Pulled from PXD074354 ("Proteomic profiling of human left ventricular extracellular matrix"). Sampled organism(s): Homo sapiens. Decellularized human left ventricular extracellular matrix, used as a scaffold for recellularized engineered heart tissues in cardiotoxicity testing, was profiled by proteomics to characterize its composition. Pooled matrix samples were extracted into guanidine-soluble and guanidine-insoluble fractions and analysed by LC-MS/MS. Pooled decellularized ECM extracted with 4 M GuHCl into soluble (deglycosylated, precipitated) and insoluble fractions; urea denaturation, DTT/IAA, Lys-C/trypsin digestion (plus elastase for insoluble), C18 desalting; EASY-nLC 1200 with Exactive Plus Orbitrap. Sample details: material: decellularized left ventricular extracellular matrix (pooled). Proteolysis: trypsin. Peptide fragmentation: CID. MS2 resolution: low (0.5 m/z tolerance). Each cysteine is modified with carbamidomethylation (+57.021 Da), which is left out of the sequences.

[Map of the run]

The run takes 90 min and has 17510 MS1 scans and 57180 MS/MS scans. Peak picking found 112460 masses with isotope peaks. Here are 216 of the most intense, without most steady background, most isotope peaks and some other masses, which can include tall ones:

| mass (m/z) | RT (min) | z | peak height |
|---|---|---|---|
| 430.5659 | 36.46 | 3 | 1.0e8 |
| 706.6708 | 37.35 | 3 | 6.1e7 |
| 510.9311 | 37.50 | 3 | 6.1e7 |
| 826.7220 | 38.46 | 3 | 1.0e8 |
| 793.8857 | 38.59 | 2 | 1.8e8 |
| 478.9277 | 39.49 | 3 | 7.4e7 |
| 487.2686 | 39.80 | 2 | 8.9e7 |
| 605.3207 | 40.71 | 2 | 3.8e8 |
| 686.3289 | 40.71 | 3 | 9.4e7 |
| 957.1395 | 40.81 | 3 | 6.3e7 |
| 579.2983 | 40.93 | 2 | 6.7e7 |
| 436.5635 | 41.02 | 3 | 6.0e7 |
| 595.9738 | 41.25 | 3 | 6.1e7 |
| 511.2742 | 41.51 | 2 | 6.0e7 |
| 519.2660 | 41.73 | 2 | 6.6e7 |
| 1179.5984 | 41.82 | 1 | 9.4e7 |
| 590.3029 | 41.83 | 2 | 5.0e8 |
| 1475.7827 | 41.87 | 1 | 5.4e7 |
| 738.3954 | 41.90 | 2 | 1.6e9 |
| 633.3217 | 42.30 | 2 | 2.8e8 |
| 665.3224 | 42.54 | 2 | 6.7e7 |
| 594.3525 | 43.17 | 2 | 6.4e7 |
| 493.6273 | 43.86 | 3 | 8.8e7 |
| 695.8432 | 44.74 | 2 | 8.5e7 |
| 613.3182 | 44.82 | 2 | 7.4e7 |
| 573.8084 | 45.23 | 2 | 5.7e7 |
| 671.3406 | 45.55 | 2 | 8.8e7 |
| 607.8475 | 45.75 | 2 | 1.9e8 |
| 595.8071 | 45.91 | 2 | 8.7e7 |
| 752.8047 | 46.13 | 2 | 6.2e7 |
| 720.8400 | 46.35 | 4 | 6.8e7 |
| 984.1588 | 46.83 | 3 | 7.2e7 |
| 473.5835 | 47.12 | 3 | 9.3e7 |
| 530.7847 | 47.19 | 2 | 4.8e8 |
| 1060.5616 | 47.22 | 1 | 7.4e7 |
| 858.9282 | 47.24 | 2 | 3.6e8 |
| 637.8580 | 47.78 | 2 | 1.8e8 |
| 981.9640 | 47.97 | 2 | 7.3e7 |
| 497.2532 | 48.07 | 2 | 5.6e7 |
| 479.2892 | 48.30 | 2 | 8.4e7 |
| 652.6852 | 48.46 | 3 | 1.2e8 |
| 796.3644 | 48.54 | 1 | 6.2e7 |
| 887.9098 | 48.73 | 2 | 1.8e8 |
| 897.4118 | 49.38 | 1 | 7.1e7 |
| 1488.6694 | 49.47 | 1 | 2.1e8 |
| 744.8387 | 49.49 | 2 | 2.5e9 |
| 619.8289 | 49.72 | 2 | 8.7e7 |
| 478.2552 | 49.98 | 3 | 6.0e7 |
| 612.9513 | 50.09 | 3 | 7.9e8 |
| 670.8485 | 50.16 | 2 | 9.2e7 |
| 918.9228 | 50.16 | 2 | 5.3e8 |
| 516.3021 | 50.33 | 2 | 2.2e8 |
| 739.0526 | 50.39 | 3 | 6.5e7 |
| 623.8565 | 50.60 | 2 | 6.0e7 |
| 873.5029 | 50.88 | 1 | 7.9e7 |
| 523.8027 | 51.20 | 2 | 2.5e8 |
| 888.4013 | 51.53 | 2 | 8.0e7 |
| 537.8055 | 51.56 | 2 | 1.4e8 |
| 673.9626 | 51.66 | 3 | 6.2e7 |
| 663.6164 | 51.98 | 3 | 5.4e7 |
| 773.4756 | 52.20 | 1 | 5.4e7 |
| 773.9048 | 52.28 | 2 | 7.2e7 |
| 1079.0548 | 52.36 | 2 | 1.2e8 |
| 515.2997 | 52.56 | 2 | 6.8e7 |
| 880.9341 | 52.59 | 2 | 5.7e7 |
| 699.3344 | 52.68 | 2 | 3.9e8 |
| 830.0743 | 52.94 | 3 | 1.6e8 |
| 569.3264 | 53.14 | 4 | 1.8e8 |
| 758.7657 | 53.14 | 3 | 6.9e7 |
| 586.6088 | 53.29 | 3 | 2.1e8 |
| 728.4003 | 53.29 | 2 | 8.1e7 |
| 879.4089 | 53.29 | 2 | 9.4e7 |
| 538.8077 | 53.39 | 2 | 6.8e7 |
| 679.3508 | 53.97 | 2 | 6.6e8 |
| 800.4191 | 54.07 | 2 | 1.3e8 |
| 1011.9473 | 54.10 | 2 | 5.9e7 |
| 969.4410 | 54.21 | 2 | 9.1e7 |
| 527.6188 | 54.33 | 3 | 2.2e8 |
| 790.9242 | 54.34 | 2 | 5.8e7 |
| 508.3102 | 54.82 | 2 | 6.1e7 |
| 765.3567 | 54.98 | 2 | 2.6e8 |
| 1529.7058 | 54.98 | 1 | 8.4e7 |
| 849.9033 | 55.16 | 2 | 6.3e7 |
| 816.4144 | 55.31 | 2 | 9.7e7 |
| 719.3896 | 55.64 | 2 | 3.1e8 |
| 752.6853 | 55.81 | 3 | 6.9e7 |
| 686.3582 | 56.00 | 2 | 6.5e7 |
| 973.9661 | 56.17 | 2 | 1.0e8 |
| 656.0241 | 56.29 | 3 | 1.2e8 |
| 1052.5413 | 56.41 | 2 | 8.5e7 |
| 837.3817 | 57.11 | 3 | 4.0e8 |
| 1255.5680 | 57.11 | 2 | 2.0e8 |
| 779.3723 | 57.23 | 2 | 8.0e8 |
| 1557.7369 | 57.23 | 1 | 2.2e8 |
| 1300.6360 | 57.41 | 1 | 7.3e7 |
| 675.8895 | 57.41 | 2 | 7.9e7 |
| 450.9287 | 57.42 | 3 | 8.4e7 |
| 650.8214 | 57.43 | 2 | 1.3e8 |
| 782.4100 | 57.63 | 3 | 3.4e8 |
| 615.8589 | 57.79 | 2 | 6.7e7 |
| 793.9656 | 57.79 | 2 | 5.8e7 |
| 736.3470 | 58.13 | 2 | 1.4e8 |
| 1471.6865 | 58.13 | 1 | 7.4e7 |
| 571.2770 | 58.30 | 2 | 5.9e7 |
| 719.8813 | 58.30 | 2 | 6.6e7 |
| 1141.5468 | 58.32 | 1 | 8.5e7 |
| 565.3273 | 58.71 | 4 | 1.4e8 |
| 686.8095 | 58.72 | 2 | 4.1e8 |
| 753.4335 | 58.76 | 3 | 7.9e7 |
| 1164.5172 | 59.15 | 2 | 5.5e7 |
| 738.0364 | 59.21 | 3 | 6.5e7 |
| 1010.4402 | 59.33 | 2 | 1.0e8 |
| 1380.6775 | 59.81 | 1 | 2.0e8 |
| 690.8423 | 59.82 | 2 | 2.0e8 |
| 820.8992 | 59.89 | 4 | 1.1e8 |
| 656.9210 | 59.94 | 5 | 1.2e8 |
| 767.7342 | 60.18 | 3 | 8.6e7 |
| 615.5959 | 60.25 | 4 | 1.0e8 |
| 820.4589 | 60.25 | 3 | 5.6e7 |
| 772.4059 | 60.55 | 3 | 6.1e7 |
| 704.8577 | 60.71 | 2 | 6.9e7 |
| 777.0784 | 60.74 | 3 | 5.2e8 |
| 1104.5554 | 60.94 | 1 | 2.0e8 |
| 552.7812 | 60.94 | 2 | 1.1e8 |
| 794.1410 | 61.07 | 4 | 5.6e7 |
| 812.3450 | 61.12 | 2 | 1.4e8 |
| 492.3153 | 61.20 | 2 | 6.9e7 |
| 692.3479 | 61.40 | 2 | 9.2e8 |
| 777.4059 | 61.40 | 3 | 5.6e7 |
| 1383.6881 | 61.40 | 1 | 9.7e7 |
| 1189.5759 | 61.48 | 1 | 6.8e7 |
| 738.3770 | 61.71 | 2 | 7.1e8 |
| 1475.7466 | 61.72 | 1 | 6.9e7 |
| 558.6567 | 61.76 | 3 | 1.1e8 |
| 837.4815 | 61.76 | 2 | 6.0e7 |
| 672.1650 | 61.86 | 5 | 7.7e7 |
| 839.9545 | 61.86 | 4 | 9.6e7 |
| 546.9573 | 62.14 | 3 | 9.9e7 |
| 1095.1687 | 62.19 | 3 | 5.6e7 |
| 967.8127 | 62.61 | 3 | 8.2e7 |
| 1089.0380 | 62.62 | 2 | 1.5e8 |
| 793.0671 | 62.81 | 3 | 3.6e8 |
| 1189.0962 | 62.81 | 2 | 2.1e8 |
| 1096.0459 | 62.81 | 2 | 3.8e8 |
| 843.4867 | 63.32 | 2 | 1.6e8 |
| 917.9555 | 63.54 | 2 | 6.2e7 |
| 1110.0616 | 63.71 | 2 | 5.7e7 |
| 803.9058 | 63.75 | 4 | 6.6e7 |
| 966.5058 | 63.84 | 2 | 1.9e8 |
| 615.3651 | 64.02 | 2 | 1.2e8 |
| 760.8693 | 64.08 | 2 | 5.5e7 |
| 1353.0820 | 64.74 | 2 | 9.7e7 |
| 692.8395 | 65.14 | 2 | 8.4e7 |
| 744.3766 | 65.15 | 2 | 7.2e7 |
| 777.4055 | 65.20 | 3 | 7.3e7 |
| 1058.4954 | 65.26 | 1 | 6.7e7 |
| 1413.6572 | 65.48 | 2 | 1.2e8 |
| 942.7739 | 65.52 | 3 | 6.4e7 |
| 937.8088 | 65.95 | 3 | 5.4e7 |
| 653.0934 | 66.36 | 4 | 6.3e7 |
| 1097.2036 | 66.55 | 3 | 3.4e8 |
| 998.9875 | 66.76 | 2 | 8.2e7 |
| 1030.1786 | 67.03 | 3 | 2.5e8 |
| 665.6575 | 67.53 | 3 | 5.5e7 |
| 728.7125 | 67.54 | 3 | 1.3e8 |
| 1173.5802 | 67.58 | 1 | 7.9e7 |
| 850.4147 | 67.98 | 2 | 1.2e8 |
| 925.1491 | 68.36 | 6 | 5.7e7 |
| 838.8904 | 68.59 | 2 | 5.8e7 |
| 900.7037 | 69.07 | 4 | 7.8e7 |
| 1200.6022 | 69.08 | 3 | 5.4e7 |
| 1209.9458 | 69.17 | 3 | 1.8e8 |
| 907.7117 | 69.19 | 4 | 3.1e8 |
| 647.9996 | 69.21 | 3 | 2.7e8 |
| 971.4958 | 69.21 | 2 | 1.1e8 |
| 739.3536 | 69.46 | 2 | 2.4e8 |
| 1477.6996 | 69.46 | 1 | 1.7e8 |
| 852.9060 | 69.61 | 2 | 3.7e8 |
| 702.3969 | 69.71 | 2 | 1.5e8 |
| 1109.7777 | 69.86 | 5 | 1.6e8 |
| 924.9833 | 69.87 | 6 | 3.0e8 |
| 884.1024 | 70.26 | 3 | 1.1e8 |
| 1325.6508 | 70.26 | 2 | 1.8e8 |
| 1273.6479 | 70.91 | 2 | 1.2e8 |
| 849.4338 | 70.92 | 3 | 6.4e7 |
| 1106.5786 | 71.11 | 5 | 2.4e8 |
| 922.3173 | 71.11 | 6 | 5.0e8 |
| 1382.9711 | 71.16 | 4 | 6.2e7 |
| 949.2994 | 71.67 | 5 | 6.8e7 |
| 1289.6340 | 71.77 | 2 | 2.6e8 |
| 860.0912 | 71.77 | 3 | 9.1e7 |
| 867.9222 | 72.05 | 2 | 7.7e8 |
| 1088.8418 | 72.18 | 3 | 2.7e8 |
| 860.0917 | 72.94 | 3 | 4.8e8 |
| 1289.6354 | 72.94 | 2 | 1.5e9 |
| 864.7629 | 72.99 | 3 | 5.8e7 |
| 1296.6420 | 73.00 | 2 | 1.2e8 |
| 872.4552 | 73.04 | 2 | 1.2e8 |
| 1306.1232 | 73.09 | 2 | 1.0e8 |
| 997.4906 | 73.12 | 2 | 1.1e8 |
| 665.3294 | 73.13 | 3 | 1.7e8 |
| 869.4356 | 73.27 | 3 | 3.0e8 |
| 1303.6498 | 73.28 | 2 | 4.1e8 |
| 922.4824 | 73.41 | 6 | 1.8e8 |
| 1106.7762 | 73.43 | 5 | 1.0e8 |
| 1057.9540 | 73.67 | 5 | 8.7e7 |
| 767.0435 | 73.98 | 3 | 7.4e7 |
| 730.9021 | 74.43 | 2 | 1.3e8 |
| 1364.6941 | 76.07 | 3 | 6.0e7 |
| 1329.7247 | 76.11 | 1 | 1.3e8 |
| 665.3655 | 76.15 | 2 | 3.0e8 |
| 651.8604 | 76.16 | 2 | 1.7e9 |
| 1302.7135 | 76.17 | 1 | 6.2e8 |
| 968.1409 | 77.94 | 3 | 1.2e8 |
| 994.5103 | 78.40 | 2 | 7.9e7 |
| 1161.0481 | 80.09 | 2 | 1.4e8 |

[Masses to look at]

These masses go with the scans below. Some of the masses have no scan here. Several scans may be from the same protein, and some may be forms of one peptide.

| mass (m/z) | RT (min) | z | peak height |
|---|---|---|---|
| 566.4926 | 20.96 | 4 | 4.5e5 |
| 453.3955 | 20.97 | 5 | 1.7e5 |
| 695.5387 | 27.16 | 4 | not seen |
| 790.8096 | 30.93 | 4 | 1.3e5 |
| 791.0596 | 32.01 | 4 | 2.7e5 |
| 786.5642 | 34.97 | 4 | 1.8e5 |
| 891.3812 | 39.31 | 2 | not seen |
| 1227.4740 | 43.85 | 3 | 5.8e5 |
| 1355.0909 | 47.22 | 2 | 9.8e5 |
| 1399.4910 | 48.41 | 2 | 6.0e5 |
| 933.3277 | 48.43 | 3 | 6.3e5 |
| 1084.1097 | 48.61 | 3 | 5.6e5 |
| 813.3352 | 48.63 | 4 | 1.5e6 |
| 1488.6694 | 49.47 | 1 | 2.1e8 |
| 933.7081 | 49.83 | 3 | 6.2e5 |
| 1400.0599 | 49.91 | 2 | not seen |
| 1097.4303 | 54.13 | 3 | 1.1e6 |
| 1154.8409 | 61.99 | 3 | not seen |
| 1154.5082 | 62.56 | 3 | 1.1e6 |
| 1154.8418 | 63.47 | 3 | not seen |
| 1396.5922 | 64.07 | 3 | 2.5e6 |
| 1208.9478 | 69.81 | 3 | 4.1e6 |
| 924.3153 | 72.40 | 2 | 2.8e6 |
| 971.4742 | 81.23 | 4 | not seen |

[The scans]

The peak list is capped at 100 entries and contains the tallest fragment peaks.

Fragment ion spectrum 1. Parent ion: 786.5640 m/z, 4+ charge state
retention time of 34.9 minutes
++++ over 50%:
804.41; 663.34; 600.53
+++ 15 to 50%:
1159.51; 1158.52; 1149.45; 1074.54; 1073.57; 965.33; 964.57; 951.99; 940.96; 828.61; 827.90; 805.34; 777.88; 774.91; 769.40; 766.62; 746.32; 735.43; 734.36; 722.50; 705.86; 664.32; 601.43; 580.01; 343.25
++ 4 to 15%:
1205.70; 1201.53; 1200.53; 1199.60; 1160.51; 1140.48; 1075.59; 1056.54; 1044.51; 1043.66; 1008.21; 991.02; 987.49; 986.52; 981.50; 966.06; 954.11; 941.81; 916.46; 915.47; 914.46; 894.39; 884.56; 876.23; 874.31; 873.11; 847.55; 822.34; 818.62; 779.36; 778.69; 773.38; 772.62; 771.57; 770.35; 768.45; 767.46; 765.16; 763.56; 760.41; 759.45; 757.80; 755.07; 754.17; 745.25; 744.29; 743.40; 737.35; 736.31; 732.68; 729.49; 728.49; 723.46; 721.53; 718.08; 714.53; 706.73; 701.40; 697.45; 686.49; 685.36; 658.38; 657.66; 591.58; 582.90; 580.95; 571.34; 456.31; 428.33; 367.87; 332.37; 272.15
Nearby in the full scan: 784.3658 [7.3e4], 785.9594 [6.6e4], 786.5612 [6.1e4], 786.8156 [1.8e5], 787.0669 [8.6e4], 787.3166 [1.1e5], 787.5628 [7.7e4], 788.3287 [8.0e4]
Candidate: HSCGDGFCSRPNMCTCPSGQIAPSCGSR
Assignment confidence: 0.90
From: Fibrillin-1 (FBN1, P35555)
Ions assigned:
y6	663.34
y7 +A	734.36
y8 +I	847.55
b9	1008.21
b16++	964.57
b18++ +PS	1056.54
b20+++ +GQ	766.62
b21++ +I	1205.70
b21+++	804.41
b22+++ +A	827.90
y12-NH3	1199.60
y6 isotope	664.32
y7 isotope	735.43

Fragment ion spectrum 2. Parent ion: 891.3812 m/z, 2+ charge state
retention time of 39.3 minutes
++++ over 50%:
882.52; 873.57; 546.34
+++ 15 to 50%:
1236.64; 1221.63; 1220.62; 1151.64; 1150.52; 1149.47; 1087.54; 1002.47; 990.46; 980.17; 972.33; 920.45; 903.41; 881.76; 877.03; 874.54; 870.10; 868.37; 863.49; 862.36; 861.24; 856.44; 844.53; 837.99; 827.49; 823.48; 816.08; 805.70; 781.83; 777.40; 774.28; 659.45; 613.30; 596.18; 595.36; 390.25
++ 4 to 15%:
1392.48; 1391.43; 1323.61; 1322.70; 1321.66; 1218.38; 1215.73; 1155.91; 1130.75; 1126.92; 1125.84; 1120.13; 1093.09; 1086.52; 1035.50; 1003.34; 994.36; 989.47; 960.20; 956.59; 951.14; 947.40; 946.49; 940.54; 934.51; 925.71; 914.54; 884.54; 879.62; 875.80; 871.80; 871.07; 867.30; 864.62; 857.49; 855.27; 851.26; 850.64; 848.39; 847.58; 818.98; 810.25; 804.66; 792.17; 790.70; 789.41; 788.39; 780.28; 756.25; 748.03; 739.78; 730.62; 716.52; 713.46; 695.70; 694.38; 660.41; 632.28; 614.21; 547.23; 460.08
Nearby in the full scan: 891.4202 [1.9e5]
Candidate: GDN(+0.98)GDTACSN(+0.98)EIGVGVSK
Assignment confidence: 0.90
From: Fibrillin-1 (FBN1, P35555)
Ions assigned:
y4	390.25
y6 +GV	546.34
y7 +I	659.45
y8 +E	788.39
y9 +N(+0.98)	903.41
y10 +S	990.46
y11 +C	1150.52
y12 +A	1221.63
y13 +T	1322.70
y15++ +GD	748.03
y16++ +N(+0.98)	805.70
b5	460.08
b7 +TA	632.28
b8 +C	792.17
b10 +SN(+0.98)	994.36
b14	1392.48
b8-H2O	774.28
b9-H2O	861.24
precursor-H2O++	882.52
y6 isotope	547.23
y7 isotope	660.41
y11 isotope	1151.64
y13 isotope	1323.61

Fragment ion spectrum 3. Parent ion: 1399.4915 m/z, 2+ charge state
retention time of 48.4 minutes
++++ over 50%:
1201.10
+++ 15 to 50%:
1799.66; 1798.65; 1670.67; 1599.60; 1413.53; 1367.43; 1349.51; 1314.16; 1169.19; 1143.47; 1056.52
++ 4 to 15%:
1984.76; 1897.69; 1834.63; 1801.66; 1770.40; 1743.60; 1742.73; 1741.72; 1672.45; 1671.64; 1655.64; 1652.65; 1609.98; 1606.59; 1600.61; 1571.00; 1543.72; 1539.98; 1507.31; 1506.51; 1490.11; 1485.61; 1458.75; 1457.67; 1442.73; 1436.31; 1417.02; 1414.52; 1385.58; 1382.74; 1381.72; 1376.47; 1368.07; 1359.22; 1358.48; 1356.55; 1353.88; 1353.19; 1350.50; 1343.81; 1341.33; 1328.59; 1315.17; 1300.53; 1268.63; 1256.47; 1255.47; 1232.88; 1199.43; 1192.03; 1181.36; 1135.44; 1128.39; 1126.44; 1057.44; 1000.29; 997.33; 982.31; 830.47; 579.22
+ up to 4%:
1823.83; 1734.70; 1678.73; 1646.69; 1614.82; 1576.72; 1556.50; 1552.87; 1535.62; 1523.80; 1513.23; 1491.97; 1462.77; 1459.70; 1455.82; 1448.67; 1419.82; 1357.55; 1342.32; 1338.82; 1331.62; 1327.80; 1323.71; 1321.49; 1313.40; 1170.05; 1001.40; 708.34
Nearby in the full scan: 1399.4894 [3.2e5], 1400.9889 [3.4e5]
Candidate: M(+15.99)DACCCSVGAAWGTEECEECPM(+15.99)R
Assignment confidence: 0.99
From: Fibrillin-1 (FBN1, P35555)
Ions assigned:
y4	579.22
y5 +E	708.34
y7 +CE	997.33
y8 +E	1126.44
y9 +E	1255.47
y10 +T	1356.55
y11 +G	1413.53
y12 +W	1599.60
y13 +A	1670.67
y14 +A	1741.72
y15 +G	1798.65
y16 +V	1897.69
y17 +S	1984.76
b8	1000.29
b10 +GA	1128.39
b11 +A	1199.43
b12 +W	1385.58
b16	1801.66
y13-H2O	1652.65
b8-H2O	982.31
b11-H2O	1181.36
b12-H2O	1367.43
b8 isotope	1001.40
y9 isotope	1256.47
y11 isotope	1414.52
y12 isotope	1600.61
y13 isotope	1671.64
y15 isotope	1799.66

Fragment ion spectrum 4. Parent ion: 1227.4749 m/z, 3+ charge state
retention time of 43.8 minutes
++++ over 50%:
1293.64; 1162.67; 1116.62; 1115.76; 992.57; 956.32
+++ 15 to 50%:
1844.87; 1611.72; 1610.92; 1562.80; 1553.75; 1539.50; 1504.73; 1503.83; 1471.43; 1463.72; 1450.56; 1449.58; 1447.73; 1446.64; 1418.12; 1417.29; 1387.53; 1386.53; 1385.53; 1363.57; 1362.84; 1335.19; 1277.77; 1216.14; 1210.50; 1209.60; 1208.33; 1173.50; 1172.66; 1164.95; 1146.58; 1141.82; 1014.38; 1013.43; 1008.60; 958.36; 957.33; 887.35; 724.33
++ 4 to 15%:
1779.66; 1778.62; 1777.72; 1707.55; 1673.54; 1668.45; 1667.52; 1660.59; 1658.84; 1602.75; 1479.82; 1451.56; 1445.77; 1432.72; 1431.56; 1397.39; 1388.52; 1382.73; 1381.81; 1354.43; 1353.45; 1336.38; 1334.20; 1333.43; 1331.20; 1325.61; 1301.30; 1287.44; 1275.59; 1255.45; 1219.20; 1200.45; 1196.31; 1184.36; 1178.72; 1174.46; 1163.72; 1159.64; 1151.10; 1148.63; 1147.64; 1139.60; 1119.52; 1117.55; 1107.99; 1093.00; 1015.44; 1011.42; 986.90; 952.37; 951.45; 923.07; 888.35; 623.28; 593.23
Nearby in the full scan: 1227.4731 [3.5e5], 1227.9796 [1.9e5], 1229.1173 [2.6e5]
Candidate: GECIDVDECEKNPCAGGECINNQGSYTCQCR
Assignment confidence: 0.99
From: Fibrillin-1 (FBN1, P35555)
Ions assigned:
y4	623.28
y5 +T	724.33
y6 +Y	887.35
y13	1660.59
y19++	1116.62
y20++ +N	1173.50
y24++	1446.64
y25++ +D	1503.83
y26++ +V	1553.75
b12	1449.58
b15 +PCA	1777.72
b23++	1325.61
y8-H2O	1013.43
y10-H2O	1255.45
b12-H2O	1431.56
y6 isotope	888.35
y8-H2O isotope	1014.38
b15 isotope	1778.62

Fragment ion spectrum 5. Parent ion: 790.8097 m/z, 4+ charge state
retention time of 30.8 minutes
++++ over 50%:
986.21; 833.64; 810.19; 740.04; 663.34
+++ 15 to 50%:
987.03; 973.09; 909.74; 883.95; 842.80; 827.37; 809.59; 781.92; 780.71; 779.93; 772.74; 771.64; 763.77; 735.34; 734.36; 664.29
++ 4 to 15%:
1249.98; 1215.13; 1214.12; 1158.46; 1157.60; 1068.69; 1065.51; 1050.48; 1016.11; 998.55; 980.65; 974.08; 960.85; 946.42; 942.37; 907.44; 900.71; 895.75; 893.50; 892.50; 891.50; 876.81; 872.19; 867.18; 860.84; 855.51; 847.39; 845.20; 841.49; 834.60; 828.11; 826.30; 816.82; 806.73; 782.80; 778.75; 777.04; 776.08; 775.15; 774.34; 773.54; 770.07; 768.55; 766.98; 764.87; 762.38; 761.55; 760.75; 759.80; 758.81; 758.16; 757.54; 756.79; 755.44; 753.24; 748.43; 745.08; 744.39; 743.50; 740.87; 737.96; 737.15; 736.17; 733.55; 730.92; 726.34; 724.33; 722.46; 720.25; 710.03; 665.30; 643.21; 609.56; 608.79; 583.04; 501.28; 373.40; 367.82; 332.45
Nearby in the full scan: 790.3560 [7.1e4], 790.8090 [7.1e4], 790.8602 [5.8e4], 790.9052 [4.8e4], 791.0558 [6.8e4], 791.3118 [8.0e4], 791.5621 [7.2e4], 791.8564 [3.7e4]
Candidate: HSCGDGFCSRPN(+0.98)M(+15.99)CTCPSGQIAPSCGSR
Assignment confidence: 0.40
Close rivals: HSCGDGFCSR(+0.98)PNM(+15.99)CTCPSGQIAPSCGSR (prob. 0.15); HSCGDGFCSRPNM(+15.99)CTCPSGQ(+0.98)IAPSCGSR (prob. 0.05)
From: Fibrillin-1 (FBN1, P35555), if the peptide is right
Ions assigned, assuming the first:
y6	663.34
y7 +A	734.36
y7++	367.82
y8 +I	847.39
y12++	608.79
b13++	762.38
b16++ +CTC	973.09
b20++	1157.60
b21++ +I	1214.12
b22+++ or b14-H2O++	833.64
b15-H2O++ or y16-H2O++	883.95
y6 isotope	664.29
y7 isotope	735.34

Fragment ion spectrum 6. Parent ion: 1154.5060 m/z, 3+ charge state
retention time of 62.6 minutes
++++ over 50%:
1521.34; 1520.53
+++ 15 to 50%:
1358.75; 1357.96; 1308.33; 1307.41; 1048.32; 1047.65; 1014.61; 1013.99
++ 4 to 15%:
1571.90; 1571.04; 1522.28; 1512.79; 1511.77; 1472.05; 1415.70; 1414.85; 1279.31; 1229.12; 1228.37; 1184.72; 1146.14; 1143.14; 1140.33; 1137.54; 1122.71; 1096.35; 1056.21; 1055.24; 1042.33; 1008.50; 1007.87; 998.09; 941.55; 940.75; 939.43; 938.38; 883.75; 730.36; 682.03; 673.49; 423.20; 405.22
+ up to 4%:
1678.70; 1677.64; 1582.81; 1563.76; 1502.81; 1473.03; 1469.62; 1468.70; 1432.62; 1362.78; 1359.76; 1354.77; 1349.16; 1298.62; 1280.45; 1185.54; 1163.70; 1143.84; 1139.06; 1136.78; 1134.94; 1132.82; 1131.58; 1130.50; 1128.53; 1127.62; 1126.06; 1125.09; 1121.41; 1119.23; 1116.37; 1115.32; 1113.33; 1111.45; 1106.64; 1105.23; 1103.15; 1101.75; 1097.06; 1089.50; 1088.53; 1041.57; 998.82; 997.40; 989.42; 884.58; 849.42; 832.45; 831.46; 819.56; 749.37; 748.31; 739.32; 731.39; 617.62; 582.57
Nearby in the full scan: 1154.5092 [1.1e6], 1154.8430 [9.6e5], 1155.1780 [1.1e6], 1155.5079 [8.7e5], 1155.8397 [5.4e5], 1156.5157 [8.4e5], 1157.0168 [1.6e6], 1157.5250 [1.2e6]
Candidate: TGYTPDITGTSCVDLNECN(+0.98)QAPKPCNFICK
Assignment confidence: 0.85
Close rivals: TGYTPDITGTSCVDLNECNQ(+0.98)APKPCNFICK (prob. 0.10)
From: Fibrillin-1 (FBN1, P35555)
Ions assigned, assuming the first:
y7	938.38
y9 +PK	1163.70
y11 +QA	1362.78
y17++	1055.24
y19++ +CV	1184.72
y20++ +S	1228.37
y22++ +GT	1307.41
y23++ +T	1357.96
y26++ +PDI	1520.53
y26+++	1013.99
y27++ +T	1571.04
y27+++	1047.65
b4	423.20
b7 +PDI	748.31
b8 +T	849.42
b14	1468.70
b27++	1521.34
y8-H2O	1048.32
b4-H2O	405.22
b7 isotope	749.37
y7 isotope	939.43

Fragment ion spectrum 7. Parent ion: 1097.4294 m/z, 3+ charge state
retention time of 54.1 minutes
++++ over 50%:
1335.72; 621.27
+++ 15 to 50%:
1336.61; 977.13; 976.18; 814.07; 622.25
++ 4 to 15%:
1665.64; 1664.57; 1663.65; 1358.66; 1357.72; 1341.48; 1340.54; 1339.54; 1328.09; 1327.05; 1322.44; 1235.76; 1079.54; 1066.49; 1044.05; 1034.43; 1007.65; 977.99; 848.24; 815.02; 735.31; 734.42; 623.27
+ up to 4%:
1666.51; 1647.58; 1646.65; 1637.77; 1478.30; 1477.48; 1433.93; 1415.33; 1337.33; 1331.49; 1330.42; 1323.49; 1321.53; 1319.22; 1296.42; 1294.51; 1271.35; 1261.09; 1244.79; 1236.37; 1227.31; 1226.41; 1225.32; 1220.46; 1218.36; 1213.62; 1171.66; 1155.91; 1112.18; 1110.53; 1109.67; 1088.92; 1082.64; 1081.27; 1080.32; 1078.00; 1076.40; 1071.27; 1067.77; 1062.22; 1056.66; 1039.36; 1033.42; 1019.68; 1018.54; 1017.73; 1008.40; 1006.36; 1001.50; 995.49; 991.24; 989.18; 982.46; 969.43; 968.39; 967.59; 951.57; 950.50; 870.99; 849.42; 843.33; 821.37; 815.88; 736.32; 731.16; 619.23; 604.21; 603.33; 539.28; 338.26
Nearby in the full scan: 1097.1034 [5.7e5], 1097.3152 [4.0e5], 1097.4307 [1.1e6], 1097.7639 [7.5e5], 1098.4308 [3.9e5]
Candidate: SCTDIDECEDN(+0.98)PNICDGGQCTNIPGEYR
Assignment confidence: 0.45
Close rivals: SCTDIDECEDNPN(+0.98)ICDGGQCTNIPGEYR (prob. 0.40)
From: Fibrillin-1 (FBN1, P35555)
Ions assigned, assuming the first:
y2 +YR	338.26
y5 +PGE	621.27
y6 +I	734.42
y11	1294.51
y14++ +CDG	814.07
y17++ +PNI	976.18
y18++ +N(+0.98)	1033.42
y23++	1357.72
b7	821.37
b10 +CED	1225.32
b11 +N(+0.98)	1340.54
b23++	1335.72
y5-H2O	603.33
b11-H2O	1322.44
y5 isotope	622.25
b10 isotope	1226.41
b11 isotope	1341.48

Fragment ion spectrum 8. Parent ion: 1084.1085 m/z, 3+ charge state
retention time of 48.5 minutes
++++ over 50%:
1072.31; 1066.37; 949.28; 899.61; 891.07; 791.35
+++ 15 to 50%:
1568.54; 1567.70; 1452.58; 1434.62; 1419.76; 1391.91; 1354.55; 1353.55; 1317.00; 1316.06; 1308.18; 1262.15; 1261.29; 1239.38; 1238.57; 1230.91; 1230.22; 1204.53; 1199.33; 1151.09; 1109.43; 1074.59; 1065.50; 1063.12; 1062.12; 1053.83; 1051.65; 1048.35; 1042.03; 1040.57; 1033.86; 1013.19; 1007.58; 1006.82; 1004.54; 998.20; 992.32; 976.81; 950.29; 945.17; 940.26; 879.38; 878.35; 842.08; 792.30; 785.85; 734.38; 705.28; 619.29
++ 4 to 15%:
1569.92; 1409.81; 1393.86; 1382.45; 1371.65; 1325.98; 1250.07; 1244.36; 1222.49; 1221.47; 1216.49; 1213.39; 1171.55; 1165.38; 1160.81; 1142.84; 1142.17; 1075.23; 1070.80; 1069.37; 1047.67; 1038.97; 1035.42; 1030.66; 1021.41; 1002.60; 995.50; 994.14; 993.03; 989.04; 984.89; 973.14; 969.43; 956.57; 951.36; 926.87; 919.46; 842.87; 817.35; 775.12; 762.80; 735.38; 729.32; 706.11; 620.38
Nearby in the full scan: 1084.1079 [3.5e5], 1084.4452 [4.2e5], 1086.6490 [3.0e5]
Candidate: CNHGFILSHNNDCIDVDECASGN(+0.98)GNLCR at M+1
Assignment confidence: 0.90
From: Fibrillin-1 (FBN1, P35555)
Ions assigned:
y5	619.29
y6 +N(+0.98)	734.38
y7 +G	791.35
y8 +S	878.35
y10 +CA	1109.43
y11 +E	1238.57
y12 +D	1353.55
y13 +V	1452.58
y14 +D	1567.70
y18++	1035.42
y21++ +SHN	1204.53
y22++ +L	1261.29
y25++ +GFI	1419.76
b6	729.32
b9 +LSH	1066.37
b14++	842.08
b15++ +D	899.61
b17++ +VD	1006.82
b19++ +EC	1151.09
b21++ +AS	1230.22
b23++ +GN(+0.98)	1316.06
y9 or b16++	949.28
y5 isotope	620.38
y6 isotope	735.38
y7 isotope	792.30
y8 isotope	879.38
y11 isotope	1239.38
y12 isotope	1354.55
y14 isotope	1568.54

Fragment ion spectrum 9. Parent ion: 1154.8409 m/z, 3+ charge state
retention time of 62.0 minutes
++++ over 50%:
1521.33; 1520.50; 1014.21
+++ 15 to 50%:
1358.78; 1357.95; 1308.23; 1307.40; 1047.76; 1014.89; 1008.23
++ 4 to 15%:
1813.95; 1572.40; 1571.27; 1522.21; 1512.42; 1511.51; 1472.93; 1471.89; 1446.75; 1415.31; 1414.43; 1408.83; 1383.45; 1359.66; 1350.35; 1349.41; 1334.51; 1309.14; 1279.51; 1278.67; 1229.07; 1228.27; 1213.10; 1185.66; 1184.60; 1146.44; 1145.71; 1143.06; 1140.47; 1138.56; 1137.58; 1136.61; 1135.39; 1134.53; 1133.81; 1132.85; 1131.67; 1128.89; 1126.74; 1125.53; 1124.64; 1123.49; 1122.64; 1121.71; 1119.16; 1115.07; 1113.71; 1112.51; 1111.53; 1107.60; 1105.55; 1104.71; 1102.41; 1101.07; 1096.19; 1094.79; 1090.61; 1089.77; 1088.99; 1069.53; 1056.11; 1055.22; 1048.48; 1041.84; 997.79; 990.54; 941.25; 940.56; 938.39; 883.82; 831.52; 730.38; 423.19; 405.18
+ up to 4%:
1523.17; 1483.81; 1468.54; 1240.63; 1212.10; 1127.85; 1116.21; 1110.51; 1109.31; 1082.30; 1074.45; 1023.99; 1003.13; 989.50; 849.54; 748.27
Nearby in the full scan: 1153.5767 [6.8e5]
Candidate: TGYTPDITGTSCVDLN(+0.98)ECN(+0.98)QAPKPCNFICK
Assignment confidence: 0.45
Close rivals: TGYTPDITGTSCVDLN(+0.98)ECNQ(+0.98)APKPCNFICK (prob. 0.40); TGYTPDITGTSCVDLNECN(+0.98)Q(+0.98)APKPCNFICK (prob. 0.05)
From: Fibrillin-1 (FBN1, P35555)
Ions assigned, assuming the first:
y7	938.39
y16++	997.79
y17++ +D	1055.22
y20++ +SCV	1228.27
y22++ +GT	1307.40
y23++ +T	1357.95
y24++ +I	1414.43
y26++ +PD	1520.50
y26+++	1014.21
y27++ +T	1571.27
y27+++	1047.76
b4	423.19
b7 +PDI	748.27
b8 +T	849.54
b14	1468.54
b20++	1115.07
y8-H2O	1048.48
y26-H2O+++	1008.23
b4-H2O	405.18
b7-H2O	730.38
y18-H2O++ or y28-H2O+++	1096.19

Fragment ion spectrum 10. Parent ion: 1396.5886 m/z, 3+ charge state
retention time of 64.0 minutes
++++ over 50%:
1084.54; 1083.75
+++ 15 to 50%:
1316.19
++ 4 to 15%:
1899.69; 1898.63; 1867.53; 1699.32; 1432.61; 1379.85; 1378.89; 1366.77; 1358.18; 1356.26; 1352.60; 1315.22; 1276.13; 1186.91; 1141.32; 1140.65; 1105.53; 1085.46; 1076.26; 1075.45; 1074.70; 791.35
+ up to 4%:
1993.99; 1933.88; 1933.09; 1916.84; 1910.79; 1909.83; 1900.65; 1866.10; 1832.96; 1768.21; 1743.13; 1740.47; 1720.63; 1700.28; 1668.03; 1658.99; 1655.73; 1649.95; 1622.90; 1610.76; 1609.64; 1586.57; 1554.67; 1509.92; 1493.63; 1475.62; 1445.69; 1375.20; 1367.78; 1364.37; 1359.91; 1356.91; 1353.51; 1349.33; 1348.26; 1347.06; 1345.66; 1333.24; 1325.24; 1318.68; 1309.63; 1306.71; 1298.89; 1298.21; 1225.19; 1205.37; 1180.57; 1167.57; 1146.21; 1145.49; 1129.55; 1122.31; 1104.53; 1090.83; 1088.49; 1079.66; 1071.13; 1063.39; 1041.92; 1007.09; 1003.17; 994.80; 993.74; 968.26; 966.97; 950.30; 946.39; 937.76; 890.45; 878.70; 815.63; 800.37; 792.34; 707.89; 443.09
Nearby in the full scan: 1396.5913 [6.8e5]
Candidate: LN(+0.98)EVSQKCEDIDECSTIPGICEGGECTNTVSSYFCK
Assignment confidence: 0.70
Close rivals: LNEVSQ(+0.98)KCEDIDECSTIPGICEGGECTNTVSSYFCK (prob. 0.10)
From: Fibrillin-1 (FBN1, P35555), if the peptide is right
Ions assigned, assuming the first:
y6	791.35
y7 +V	890.45
y9 +NT	1105.53
y14	1609.64
y19++	1083.75
b7	800.37
b12	1432.61
b16	1909.83
b20++	1145.49
b23++ +CEG	1318.68
b30++	1699.32
y9-NH3	1088.49
y6 isotope	792.34
y14 isotope	1610.76
b16 isotope	1910.79

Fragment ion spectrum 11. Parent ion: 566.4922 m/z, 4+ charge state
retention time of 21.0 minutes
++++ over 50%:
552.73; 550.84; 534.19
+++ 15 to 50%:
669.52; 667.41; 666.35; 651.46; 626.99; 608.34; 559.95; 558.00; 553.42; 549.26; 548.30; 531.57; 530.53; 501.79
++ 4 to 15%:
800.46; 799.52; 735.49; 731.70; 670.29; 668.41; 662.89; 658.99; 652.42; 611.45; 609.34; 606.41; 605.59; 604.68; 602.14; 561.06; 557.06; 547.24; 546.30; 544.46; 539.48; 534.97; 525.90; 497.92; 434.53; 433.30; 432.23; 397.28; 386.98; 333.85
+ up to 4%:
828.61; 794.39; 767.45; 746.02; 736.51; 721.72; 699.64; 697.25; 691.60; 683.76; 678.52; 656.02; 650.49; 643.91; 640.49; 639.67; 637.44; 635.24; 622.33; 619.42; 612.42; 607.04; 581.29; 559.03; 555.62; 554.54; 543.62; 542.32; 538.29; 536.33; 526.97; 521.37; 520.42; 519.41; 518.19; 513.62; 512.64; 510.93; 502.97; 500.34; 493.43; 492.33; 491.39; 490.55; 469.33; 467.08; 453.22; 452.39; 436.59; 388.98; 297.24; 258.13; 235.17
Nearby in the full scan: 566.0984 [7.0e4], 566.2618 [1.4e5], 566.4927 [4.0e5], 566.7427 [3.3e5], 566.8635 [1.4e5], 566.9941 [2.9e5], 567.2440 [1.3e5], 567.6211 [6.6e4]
Candidate: RAWGHPCEM(+15.99)CPAQPHPCR
Assignment confidence: 0.95
From: Fibrillin-1 (FBN1, P35555)
Ions assigned:
y3 +PCR	432.23
y5 +PH	666.35
y5++	333.85
y6 +Q	794.39
y13+++	552.73
b5	608.34
b10++	651.46
b12++ +PA	735.49
b13++ +Q	799.52
y3 isotope	433.30
b5 isotope	609.34

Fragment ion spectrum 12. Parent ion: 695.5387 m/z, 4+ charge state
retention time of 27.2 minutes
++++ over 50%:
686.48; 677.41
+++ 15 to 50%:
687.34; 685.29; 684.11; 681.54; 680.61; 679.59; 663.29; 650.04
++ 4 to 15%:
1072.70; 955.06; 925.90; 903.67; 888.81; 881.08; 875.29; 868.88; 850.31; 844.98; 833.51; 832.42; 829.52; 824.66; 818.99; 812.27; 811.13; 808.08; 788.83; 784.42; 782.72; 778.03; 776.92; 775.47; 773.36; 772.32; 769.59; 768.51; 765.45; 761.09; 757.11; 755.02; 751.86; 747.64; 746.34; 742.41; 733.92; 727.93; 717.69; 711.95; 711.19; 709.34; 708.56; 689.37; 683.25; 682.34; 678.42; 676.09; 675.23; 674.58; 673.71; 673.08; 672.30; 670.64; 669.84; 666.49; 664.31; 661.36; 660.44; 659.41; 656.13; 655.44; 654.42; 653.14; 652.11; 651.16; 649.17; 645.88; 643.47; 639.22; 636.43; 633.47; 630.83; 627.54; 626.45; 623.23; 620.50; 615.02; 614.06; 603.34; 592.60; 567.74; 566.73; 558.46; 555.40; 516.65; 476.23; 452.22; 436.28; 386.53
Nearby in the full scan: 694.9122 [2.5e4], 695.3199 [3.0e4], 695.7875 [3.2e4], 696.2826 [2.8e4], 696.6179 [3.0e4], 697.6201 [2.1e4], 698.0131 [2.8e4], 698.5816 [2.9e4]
Candidate: RPDGEGCVDEN(+0.98)ECQTKPGICEN(+0.98)GR
Assignment confidence: 0.50
Close rivals: RPDGEGCVDENECQ(+0.98)TKPGICEN(+0.98)GR (prob. 0.35); RPDGEGCVDENECQTKPGICEN(+0.98)GR at M+1 (prob. 0.05)
From: Fibrillin-1 (FBN1, P35555)
Ions assigned, assuming the first:
y4	476.23
y5 +C	636.43
y8++ +PGI	452.22
y12++	711.19
y13++ +E	775.47
y16++ +DEN(+0.98)	955.06
b5	555.40
b7 +GC	772.32
b8++ +V	436.28
b10++ +DE	558.46
b12++ +N(+0.98)E	680.61

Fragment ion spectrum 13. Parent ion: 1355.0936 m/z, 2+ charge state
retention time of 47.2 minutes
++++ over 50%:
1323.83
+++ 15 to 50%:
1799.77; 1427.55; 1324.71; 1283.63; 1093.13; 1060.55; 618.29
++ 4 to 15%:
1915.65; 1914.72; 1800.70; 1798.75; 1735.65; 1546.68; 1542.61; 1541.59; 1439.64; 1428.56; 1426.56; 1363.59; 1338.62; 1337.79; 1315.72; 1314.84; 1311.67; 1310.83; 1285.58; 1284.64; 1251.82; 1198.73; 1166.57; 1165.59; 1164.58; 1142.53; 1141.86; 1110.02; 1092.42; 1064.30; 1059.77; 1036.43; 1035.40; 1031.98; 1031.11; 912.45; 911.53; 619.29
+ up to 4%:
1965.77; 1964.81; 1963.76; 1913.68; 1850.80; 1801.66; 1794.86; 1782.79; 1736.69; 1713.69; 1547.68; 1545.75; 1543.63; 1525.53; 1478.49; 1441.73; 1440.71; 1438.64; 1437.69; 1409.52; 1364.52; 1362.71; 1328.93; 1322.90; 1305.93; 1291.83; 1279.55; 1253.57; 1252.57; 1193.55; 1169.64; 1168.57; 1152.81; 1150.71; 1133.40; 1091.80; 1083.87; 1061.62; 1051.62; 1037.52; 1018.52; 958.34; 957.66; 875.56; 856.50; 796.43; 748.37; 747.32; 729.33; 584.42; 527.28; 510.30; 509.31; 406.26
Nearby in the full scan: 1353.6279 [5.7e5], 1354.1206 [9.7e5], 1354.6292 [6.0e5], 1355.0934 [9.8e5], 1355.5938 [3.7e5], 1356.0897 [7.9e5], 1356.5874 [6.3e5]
Candidate: GSGIIVGPDDSAVDM(+15.99)DECKEPDVCK
Assignment confidence: 0.99
From: Fibrillin-1 (FBN1, P35555)
Ions assigned:
y3 +VCK	406.26
y5 +PD	618.29
y6 +E	747.32
y7 +K	875.56
y8 +C	1035.40
y9 +E	1164.58
y10 +D	1279.55
y11 +M(+15.99)	1426.56
y12 +D	1541.59
y14++ +AV	856.50
y15 +S	1798.75
y16 +D	1913.68
y19++ +GPD	1092.42
y20++ +V	1141.86
b6	527.28
b7 +G	584.42
b9 +PD	796.43
b10 +D	911.53
b13 +SAV	1168.57
b14 +D	1283.63
b16 +M(+15.99)D	1545.75
y6-H2O	729.33
y8-NH3	1018.52
y11-NH3	1409.52
b6-H2O	509.31
b12-H2O	1051.62
y5 isotope	619.29
b10 isotope	912.45
b14 isotope	1284.64
y12 isotope	1542.61

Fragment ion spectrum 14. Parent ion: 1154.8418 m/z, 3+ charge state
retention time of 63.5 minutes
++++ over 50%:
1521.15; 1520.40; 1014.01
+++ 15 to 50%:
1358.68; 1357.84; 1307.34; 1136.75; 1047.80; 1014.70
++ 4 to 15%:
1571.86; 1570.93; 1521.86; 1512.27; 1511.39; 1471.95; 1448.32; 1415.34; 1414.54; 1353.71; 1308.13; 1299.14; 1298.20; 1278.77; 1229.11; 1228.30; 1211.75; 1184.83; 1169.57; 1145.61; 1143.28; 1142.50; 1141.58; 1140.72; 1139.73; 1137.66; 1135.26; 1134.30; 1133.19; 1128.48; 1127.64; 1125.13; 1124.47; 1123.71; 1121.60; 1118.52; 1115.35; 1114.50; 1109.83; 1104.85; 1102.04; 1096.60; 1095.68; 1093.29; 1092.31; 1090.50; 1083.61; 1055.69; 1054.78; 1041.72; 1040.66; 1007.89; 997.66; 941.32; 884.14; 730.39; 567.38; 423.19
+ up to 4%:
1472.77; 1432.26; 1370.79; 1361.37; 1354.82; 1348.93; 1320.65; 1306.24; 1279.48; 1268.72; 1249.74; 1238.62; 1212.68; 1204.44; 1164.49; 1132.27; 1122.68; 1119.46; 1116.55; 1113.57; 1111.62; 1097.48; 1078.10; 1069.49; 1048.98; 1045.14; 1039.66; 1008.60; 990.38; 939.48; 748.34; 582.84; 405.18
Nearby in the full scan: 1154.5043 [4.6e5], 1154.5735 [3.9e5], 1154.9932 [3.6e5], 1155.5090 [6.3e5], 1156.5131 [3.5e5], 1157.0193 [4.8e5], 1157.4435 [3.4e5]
Candidate: TGYTPDITGTSCVDLNECNQAPKPCN(+0.98)FICK at M+1
Assignment confidence: 0.25
Close rivals: TGYTPDITGTSCVDLN(+0.98)ECNQAPKPCN(+0.98)FICK (prob. 0.25); TGYTPDITGTSCVDLNECN(+0.98)QAPKPCN(+0.98)FICK (prob. 0.15); TGYTPDITGTSCVDLNECNQ(+0.98)APKPCN(+0.98)FICK (prob. 0.15)
From: Fibrillin-1 (FBN1, P35555)
Ions assigned, assuming the first:
y4	567.38
y7 +PCN(+0.98)	939.48
y9 +PK	1164.49
y16++	997.66
y20++	1228.30
y22++ +GT	1307.34
y23++ +T	1357.84
y24++ +I	1414.54
y26++ +PD	1520.40
y26+++	1014.01
y27++ +T	1570.93
y27+++	1047.80
b4	423.19
b7 +PDI	748.34
b13	1353.71
b27++	1521.86
b4-H2O	405.18
b13 isotope	1354.82

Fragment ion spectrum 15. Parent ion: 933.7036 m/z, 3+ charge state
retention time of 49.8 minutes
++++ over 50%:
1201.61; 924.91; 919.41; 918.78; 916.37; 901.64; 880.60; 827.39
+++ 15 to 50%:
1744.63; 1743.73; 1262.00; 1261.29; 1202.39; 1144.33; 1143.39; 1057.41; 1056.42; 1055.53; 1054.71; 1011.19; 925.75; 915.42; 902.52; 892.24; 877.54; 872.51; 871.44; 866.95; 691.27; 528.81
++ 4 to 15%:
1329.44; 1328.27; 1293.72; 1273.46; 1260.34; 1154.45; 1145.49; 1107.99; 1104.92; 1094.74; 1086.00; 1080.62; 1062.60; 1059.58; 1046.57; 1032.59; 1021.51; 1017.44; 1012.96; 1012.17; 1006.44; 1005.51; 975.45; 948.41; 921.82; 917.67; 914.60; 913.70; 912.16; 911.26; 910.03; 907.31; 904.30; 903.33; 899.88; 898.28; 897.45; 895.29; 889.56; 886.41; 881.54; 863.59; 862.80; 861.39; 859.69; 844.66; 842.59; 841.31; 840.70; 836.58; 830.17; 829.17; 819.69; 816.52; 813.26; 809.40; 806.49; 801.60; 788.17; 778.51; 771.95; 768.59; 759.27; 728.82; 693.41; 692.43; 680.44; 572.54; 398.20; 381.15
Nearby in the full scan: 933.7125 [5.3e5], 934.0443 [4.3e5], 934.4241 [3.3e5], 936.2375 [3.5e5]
Candidate: GNPEPPVSGEM(+15.99)DDN(+0.98)SLSPEACYECK
Assignment confidence: 0.85
From: Fibrillin-1 (FBN1, P35555)
Ions assigned:
y5	759.27
y6 +A	830.17
y8 +PE	1056.42
y8++	528.81
y9 +S	1143.39
y14++	844.66
y15++ +M(+15.99)	918.78
y17++ +GE	1011.19
y18++ +S	1054.71
y19++ +V	1104.92
y21++ +PP	1201.61
b4	398.20
b7 +PPV	691.27
b14++	728.82
b17 +SLS	1743.73
b17++	872.51
y6-NH3	813.26
b4-NH3	381.15
b17-H2O++	863.59
b8 or y13-H2O++	778.51
b7 isotope	692.43
y8 isotope	1057.41
b17 isotope	1744.63

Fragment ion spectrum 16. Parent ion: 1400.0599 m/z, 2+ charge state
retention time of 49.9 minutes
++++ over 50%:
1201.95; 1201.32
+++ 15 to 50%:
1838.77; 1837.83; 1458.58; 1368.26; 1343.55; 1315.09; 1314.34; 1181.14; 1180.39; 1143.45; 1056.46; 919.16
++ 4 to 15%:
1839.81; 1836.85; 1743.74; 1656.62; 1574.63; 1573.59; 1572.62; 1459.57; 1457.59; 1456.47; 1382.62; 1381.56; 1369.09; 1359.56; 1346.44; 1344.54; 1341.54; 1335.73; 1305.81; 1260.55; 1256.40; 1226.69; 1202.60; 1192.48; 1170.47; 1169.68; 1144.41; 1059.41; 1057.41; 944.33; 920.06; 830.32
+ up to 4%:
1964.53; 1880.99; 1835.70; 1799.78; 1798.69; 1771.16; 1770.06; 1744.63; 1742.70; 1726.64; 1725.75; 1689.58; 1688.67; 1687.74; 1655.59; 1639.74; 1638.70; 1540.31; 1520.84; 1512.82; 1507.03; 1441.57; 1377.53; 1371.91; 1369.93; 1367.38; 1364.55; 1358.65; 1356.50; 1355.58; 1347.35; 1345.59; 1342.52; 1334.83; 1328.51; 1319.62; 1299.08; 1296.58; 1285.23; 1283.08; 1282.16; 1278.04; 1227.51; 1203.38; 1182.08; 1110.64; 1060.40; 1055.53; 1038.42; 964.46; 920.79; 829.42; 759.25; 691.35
The same neutral mass as scan 15, in a different charge state and at about the same time. Shared peaks include that scan's b7, b17, y5, y6, y8, y9 and y21++.
Candidate: GNPEPPVSGEM(+15.99)DDN(+0.98)SLSPEACYECK
Assignment confidence: 0.98
From: Fibrillin-1 (FBN1, P35555)
Ions assigned:
y5	759.25
y6 +A	830.32
y8 +PE	1056.46
y9 +S	1143.45
y11 +SL	1343.55
y12 +N(+0.98)	1458.58
y13 +D	1573.59
y15 +M(+15.99)D	1835.70
y21++	1201.32
b7	691.35
b10 +SGE	964.46
b13 +M(+15.99)DD	1341.54
b14 +N(+0.98)	1456.47
b16 +SL	1656.62
b17 +S	1743.74
y8-H2O	1038.42
y12-NH3	1441.57
y21-H2O++	1192.48
b16-H2O	1638.70
b17-H2O	1725.75
y8 isotope	1057.41
y9 isotope	1144.41
b13 isotope	1342.52
y11 isotope	1344.54
b14 isotope	1457.59
y12 isotope	1459.57
y13 isotope	1574.63
b17 isotope	1744.63

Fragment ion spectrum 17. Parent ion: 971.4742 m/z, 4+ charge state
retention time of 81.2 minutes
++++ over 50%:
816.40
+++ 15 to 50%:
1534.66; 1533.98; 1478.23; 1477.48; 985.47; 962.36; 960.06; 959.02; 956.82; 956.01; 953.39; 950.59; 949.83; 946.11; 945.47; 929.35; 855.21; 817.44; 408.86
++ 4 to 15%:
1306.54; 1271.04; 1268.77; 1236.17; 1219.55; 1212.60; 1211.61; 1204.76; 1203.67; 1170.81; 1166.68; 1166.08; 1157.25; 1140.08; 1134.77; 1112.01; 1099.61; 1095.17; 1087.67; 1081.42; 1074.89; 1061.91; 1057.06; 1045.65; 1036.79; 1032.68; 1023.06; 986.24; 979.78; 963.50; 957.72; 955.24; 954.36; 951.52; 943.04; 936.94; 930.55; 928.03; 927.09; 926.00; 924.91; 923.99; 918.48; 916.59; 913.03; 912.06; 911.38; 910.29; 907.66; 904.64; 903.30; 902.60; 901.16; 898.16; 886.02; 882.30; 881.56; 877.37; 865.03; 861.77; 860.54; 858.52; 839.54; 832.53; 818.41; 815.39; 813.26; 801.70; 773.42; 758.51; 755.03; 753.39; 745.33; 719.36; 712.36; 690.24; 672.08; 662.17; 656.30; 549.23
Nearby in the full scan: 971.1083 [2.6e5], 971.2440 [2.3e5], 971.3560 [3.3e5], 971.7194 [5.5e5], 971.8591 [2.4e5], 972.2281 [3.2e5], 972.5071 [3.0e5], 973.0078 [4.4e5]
Candidate: ILCPGGEGFRPNPITVILEDIDECQELPGLCQGGK at M+1
Assignment confidence: 0.45
Close rivals: ILCPGGEGFRPN(+0.98)PITVILEDIDECQELPGLCQGGK (prob. 0.20); ILCPGGEGFRPNPITVILEDIDECQ(+0.98)ELPGLCQGGK (prob. 0.15)
From: Fibrillin-1 (FBN1, P35555), if the peptide is right
Ions assigned, assuming the first:
y5	549.23
y7 +GL	719.36
y8 +P	816.40
y8++	408.86
y9 +L	929.35
y33+++	1219.55
b14++	755.03
b16++ +TV	855.21
b19++ +ILE	1032.68
b23++	1268.77
b26++ +CQE	1477.48
b27++ +L	1533.98
b17-H2O++	902.60
b18-H2O++	959.02
y19++ or b10	1087.67
y8 isotope	817.44
y9 isotope	930.55

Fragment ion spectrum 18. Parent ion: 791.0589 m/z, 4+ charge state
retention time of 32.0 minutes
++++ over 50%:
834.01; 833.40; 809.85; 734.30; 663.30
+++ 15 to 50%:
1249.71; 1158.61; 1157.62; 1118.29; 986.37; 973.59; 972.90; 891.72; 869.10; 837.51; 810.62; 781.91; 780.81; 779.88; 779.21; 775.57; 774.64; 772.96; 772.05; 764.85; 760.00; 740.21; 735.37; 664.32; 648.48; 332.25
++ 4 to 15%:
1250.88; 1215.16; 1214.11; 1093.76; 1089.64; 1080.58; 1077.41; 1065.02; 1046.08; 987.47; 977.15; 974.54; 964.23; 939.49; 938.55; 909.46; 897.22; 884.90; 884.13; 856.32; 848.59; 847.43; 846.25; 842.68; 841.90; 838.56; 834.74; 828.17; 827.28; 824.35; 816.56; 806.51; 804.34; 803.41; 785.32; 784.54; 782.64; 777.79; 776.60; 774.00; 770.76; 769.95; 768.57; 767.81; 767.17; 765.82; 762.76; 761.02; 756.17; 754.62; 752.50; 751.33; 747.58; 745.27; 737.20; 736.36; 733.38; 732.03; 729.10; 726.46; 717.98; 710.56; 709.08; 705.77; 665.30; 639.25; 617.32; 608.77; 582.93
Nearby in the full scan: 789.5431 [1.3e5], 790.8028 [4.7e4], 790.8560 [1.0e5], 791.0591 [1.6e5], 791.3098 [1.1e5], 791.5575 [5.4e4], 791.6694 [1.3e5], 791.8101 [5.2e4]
Candidate: HSCGDGFCSRPN(+0.98)M(+15.99)CTCPSGQIAPSCGSR at M+1
Assignment confidence: 0.75
From: Fibrillin-1 (FBN1, P35555), if the peptide is right
Ions assigned:
y6	663.30
y7 +A	734.30
y8 +I	847.43
y19++	1077.41
y20+++ +S	747.58
b10++	582.93
b16++	972.90
b18++ +PS	1065.02
b18+++	710.56
b20++ +GQ	1157.62
b21++ +I	1214.11
b21+++	809.85
b22++ +A	1249.71
a7	733.38
b22+++ or b14-H2O++	833.40
y6 isotope	664.32
y7 isotope	735.37

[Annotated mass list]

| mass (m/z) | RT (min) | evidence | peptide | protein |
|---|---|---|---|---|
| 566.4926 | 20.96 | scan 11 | RAWGHPCEM(+15.99)CPAQPHPCR | FBN1 |
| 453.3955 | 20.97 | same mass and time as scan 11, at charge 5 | RAWGHPCEM(+15.99)CPAQPHPCR | FBN1 |
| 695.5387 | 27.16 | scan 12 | RPDGEGCVDEN(+0.98)ECQTKPGICEN(+0.98)GR (modification uncertain) | FBN1 |
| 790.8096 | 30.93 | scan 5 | HSCGDGFCSRPN(+0.98)M(+15.99)CTCPSGQIAPSCGSR (only a guess) | FBN1, if the peptide is right |
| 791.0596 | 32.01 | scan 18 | HSCGDGFCSRPN(+0.98)M(+15.99)CTCPSGQIAPSCGSR at M+1 (uncertain) | FBN1, if the peptide is right |
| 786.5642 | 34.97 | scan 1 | HSCGDGFCSRPNMCTCPSGQIAPSCGSR | FBN1 |
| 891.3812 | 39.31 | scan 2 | GDN(+0.98)GDTACSN(+0.98)EIGVGVSK | FBN1 |
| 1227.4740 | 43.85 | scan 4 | GECIDVDECEKNPCAGGECINNQGSYTCQCR | FBN1 |
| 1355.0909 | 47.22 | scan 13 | GSGIIVGPDDSAVDM(+15.99)DECKEPDVCK | FBN1 |
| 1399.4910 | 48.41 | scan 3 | M(+15.99)DACCCSVGAAWGTEECEECPM(+15.99)R | FBN1 |
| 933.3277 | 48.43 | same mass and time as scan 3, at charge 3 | M(+15.99)DACCCSVGAAWGTEECEECPM(+15.99)R | FBN1 |
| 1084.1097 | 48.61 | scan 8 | CNHGFILSHNNDCIDVDECASGN(+0.98)GNLCR at M+1 | FBN1 |
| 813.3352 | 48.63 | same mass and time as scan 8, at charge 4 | CNHGFILSHNNDCIDVDECASGN(+0.98)GNLCR at M+1 | FBN1 |
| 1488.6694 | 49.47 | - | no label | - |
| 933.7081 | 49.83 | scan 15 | GNPEPPVSGEM(+15.99)DDN(+0.98)SLSPEACYECK | FBN1 |
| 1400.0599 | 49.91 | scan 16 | GNPEPPVSGEM(+15.99)DDN(+0.98)SLSPEACYECK | FBN1 |
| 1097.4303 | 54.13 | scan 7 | SCTDIDECEDN(+0.98)PNICDGGQCTNIPGEYR (site uncertain) | FBN1 |
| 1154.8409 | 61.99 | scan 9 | TGYTPDITGTSCVDLN(+0.98)ECN(+0.98)QAPKPCNFICK (site uncertain) | FBN1 |
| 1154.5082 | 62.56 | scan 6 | TGYTPDITGTSCVDLNECN(+0.98)QAPKPCNFICK (site uncertain) | FBN1 |
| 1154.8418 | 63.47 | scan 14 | TGYTPDITGTSCVDLNECNQAPKPCN(+0.98)FICK at M+1 (modification uncertain) | FBN1 |
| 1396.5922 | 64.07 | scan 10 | LN(+0.98)EVSQKCEDIDECSTIPGICEGGECTNTVSSYFCK (uncertain) | FBN1, if the peptide is right |
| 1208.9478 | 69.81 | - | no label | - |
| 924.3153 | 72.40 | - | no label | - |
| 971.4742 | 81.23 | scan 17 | ILCPGGEGFRPNPITVILEDIDECQELPGLCQGGK at M+1 (only a guess) | FBN1, if the peptide is right |

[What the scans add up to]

- Scans 1, 2, 3, 4, 6, 7, 8, 9, 11, 12, 13, 14, 15 and 16: 11 peptides of Fibrillin-1 (FBN1, P35555). These scans cover residues 87-114, 215-232, 486-516, 977-999, 1235-1262, 1542-1559, 1916-1943, 2114-2138, 2283-2306, 2431-2460 and 2695-2719 of its 2871 residues. Scans 5, 10, 17 and 18 may belong here too.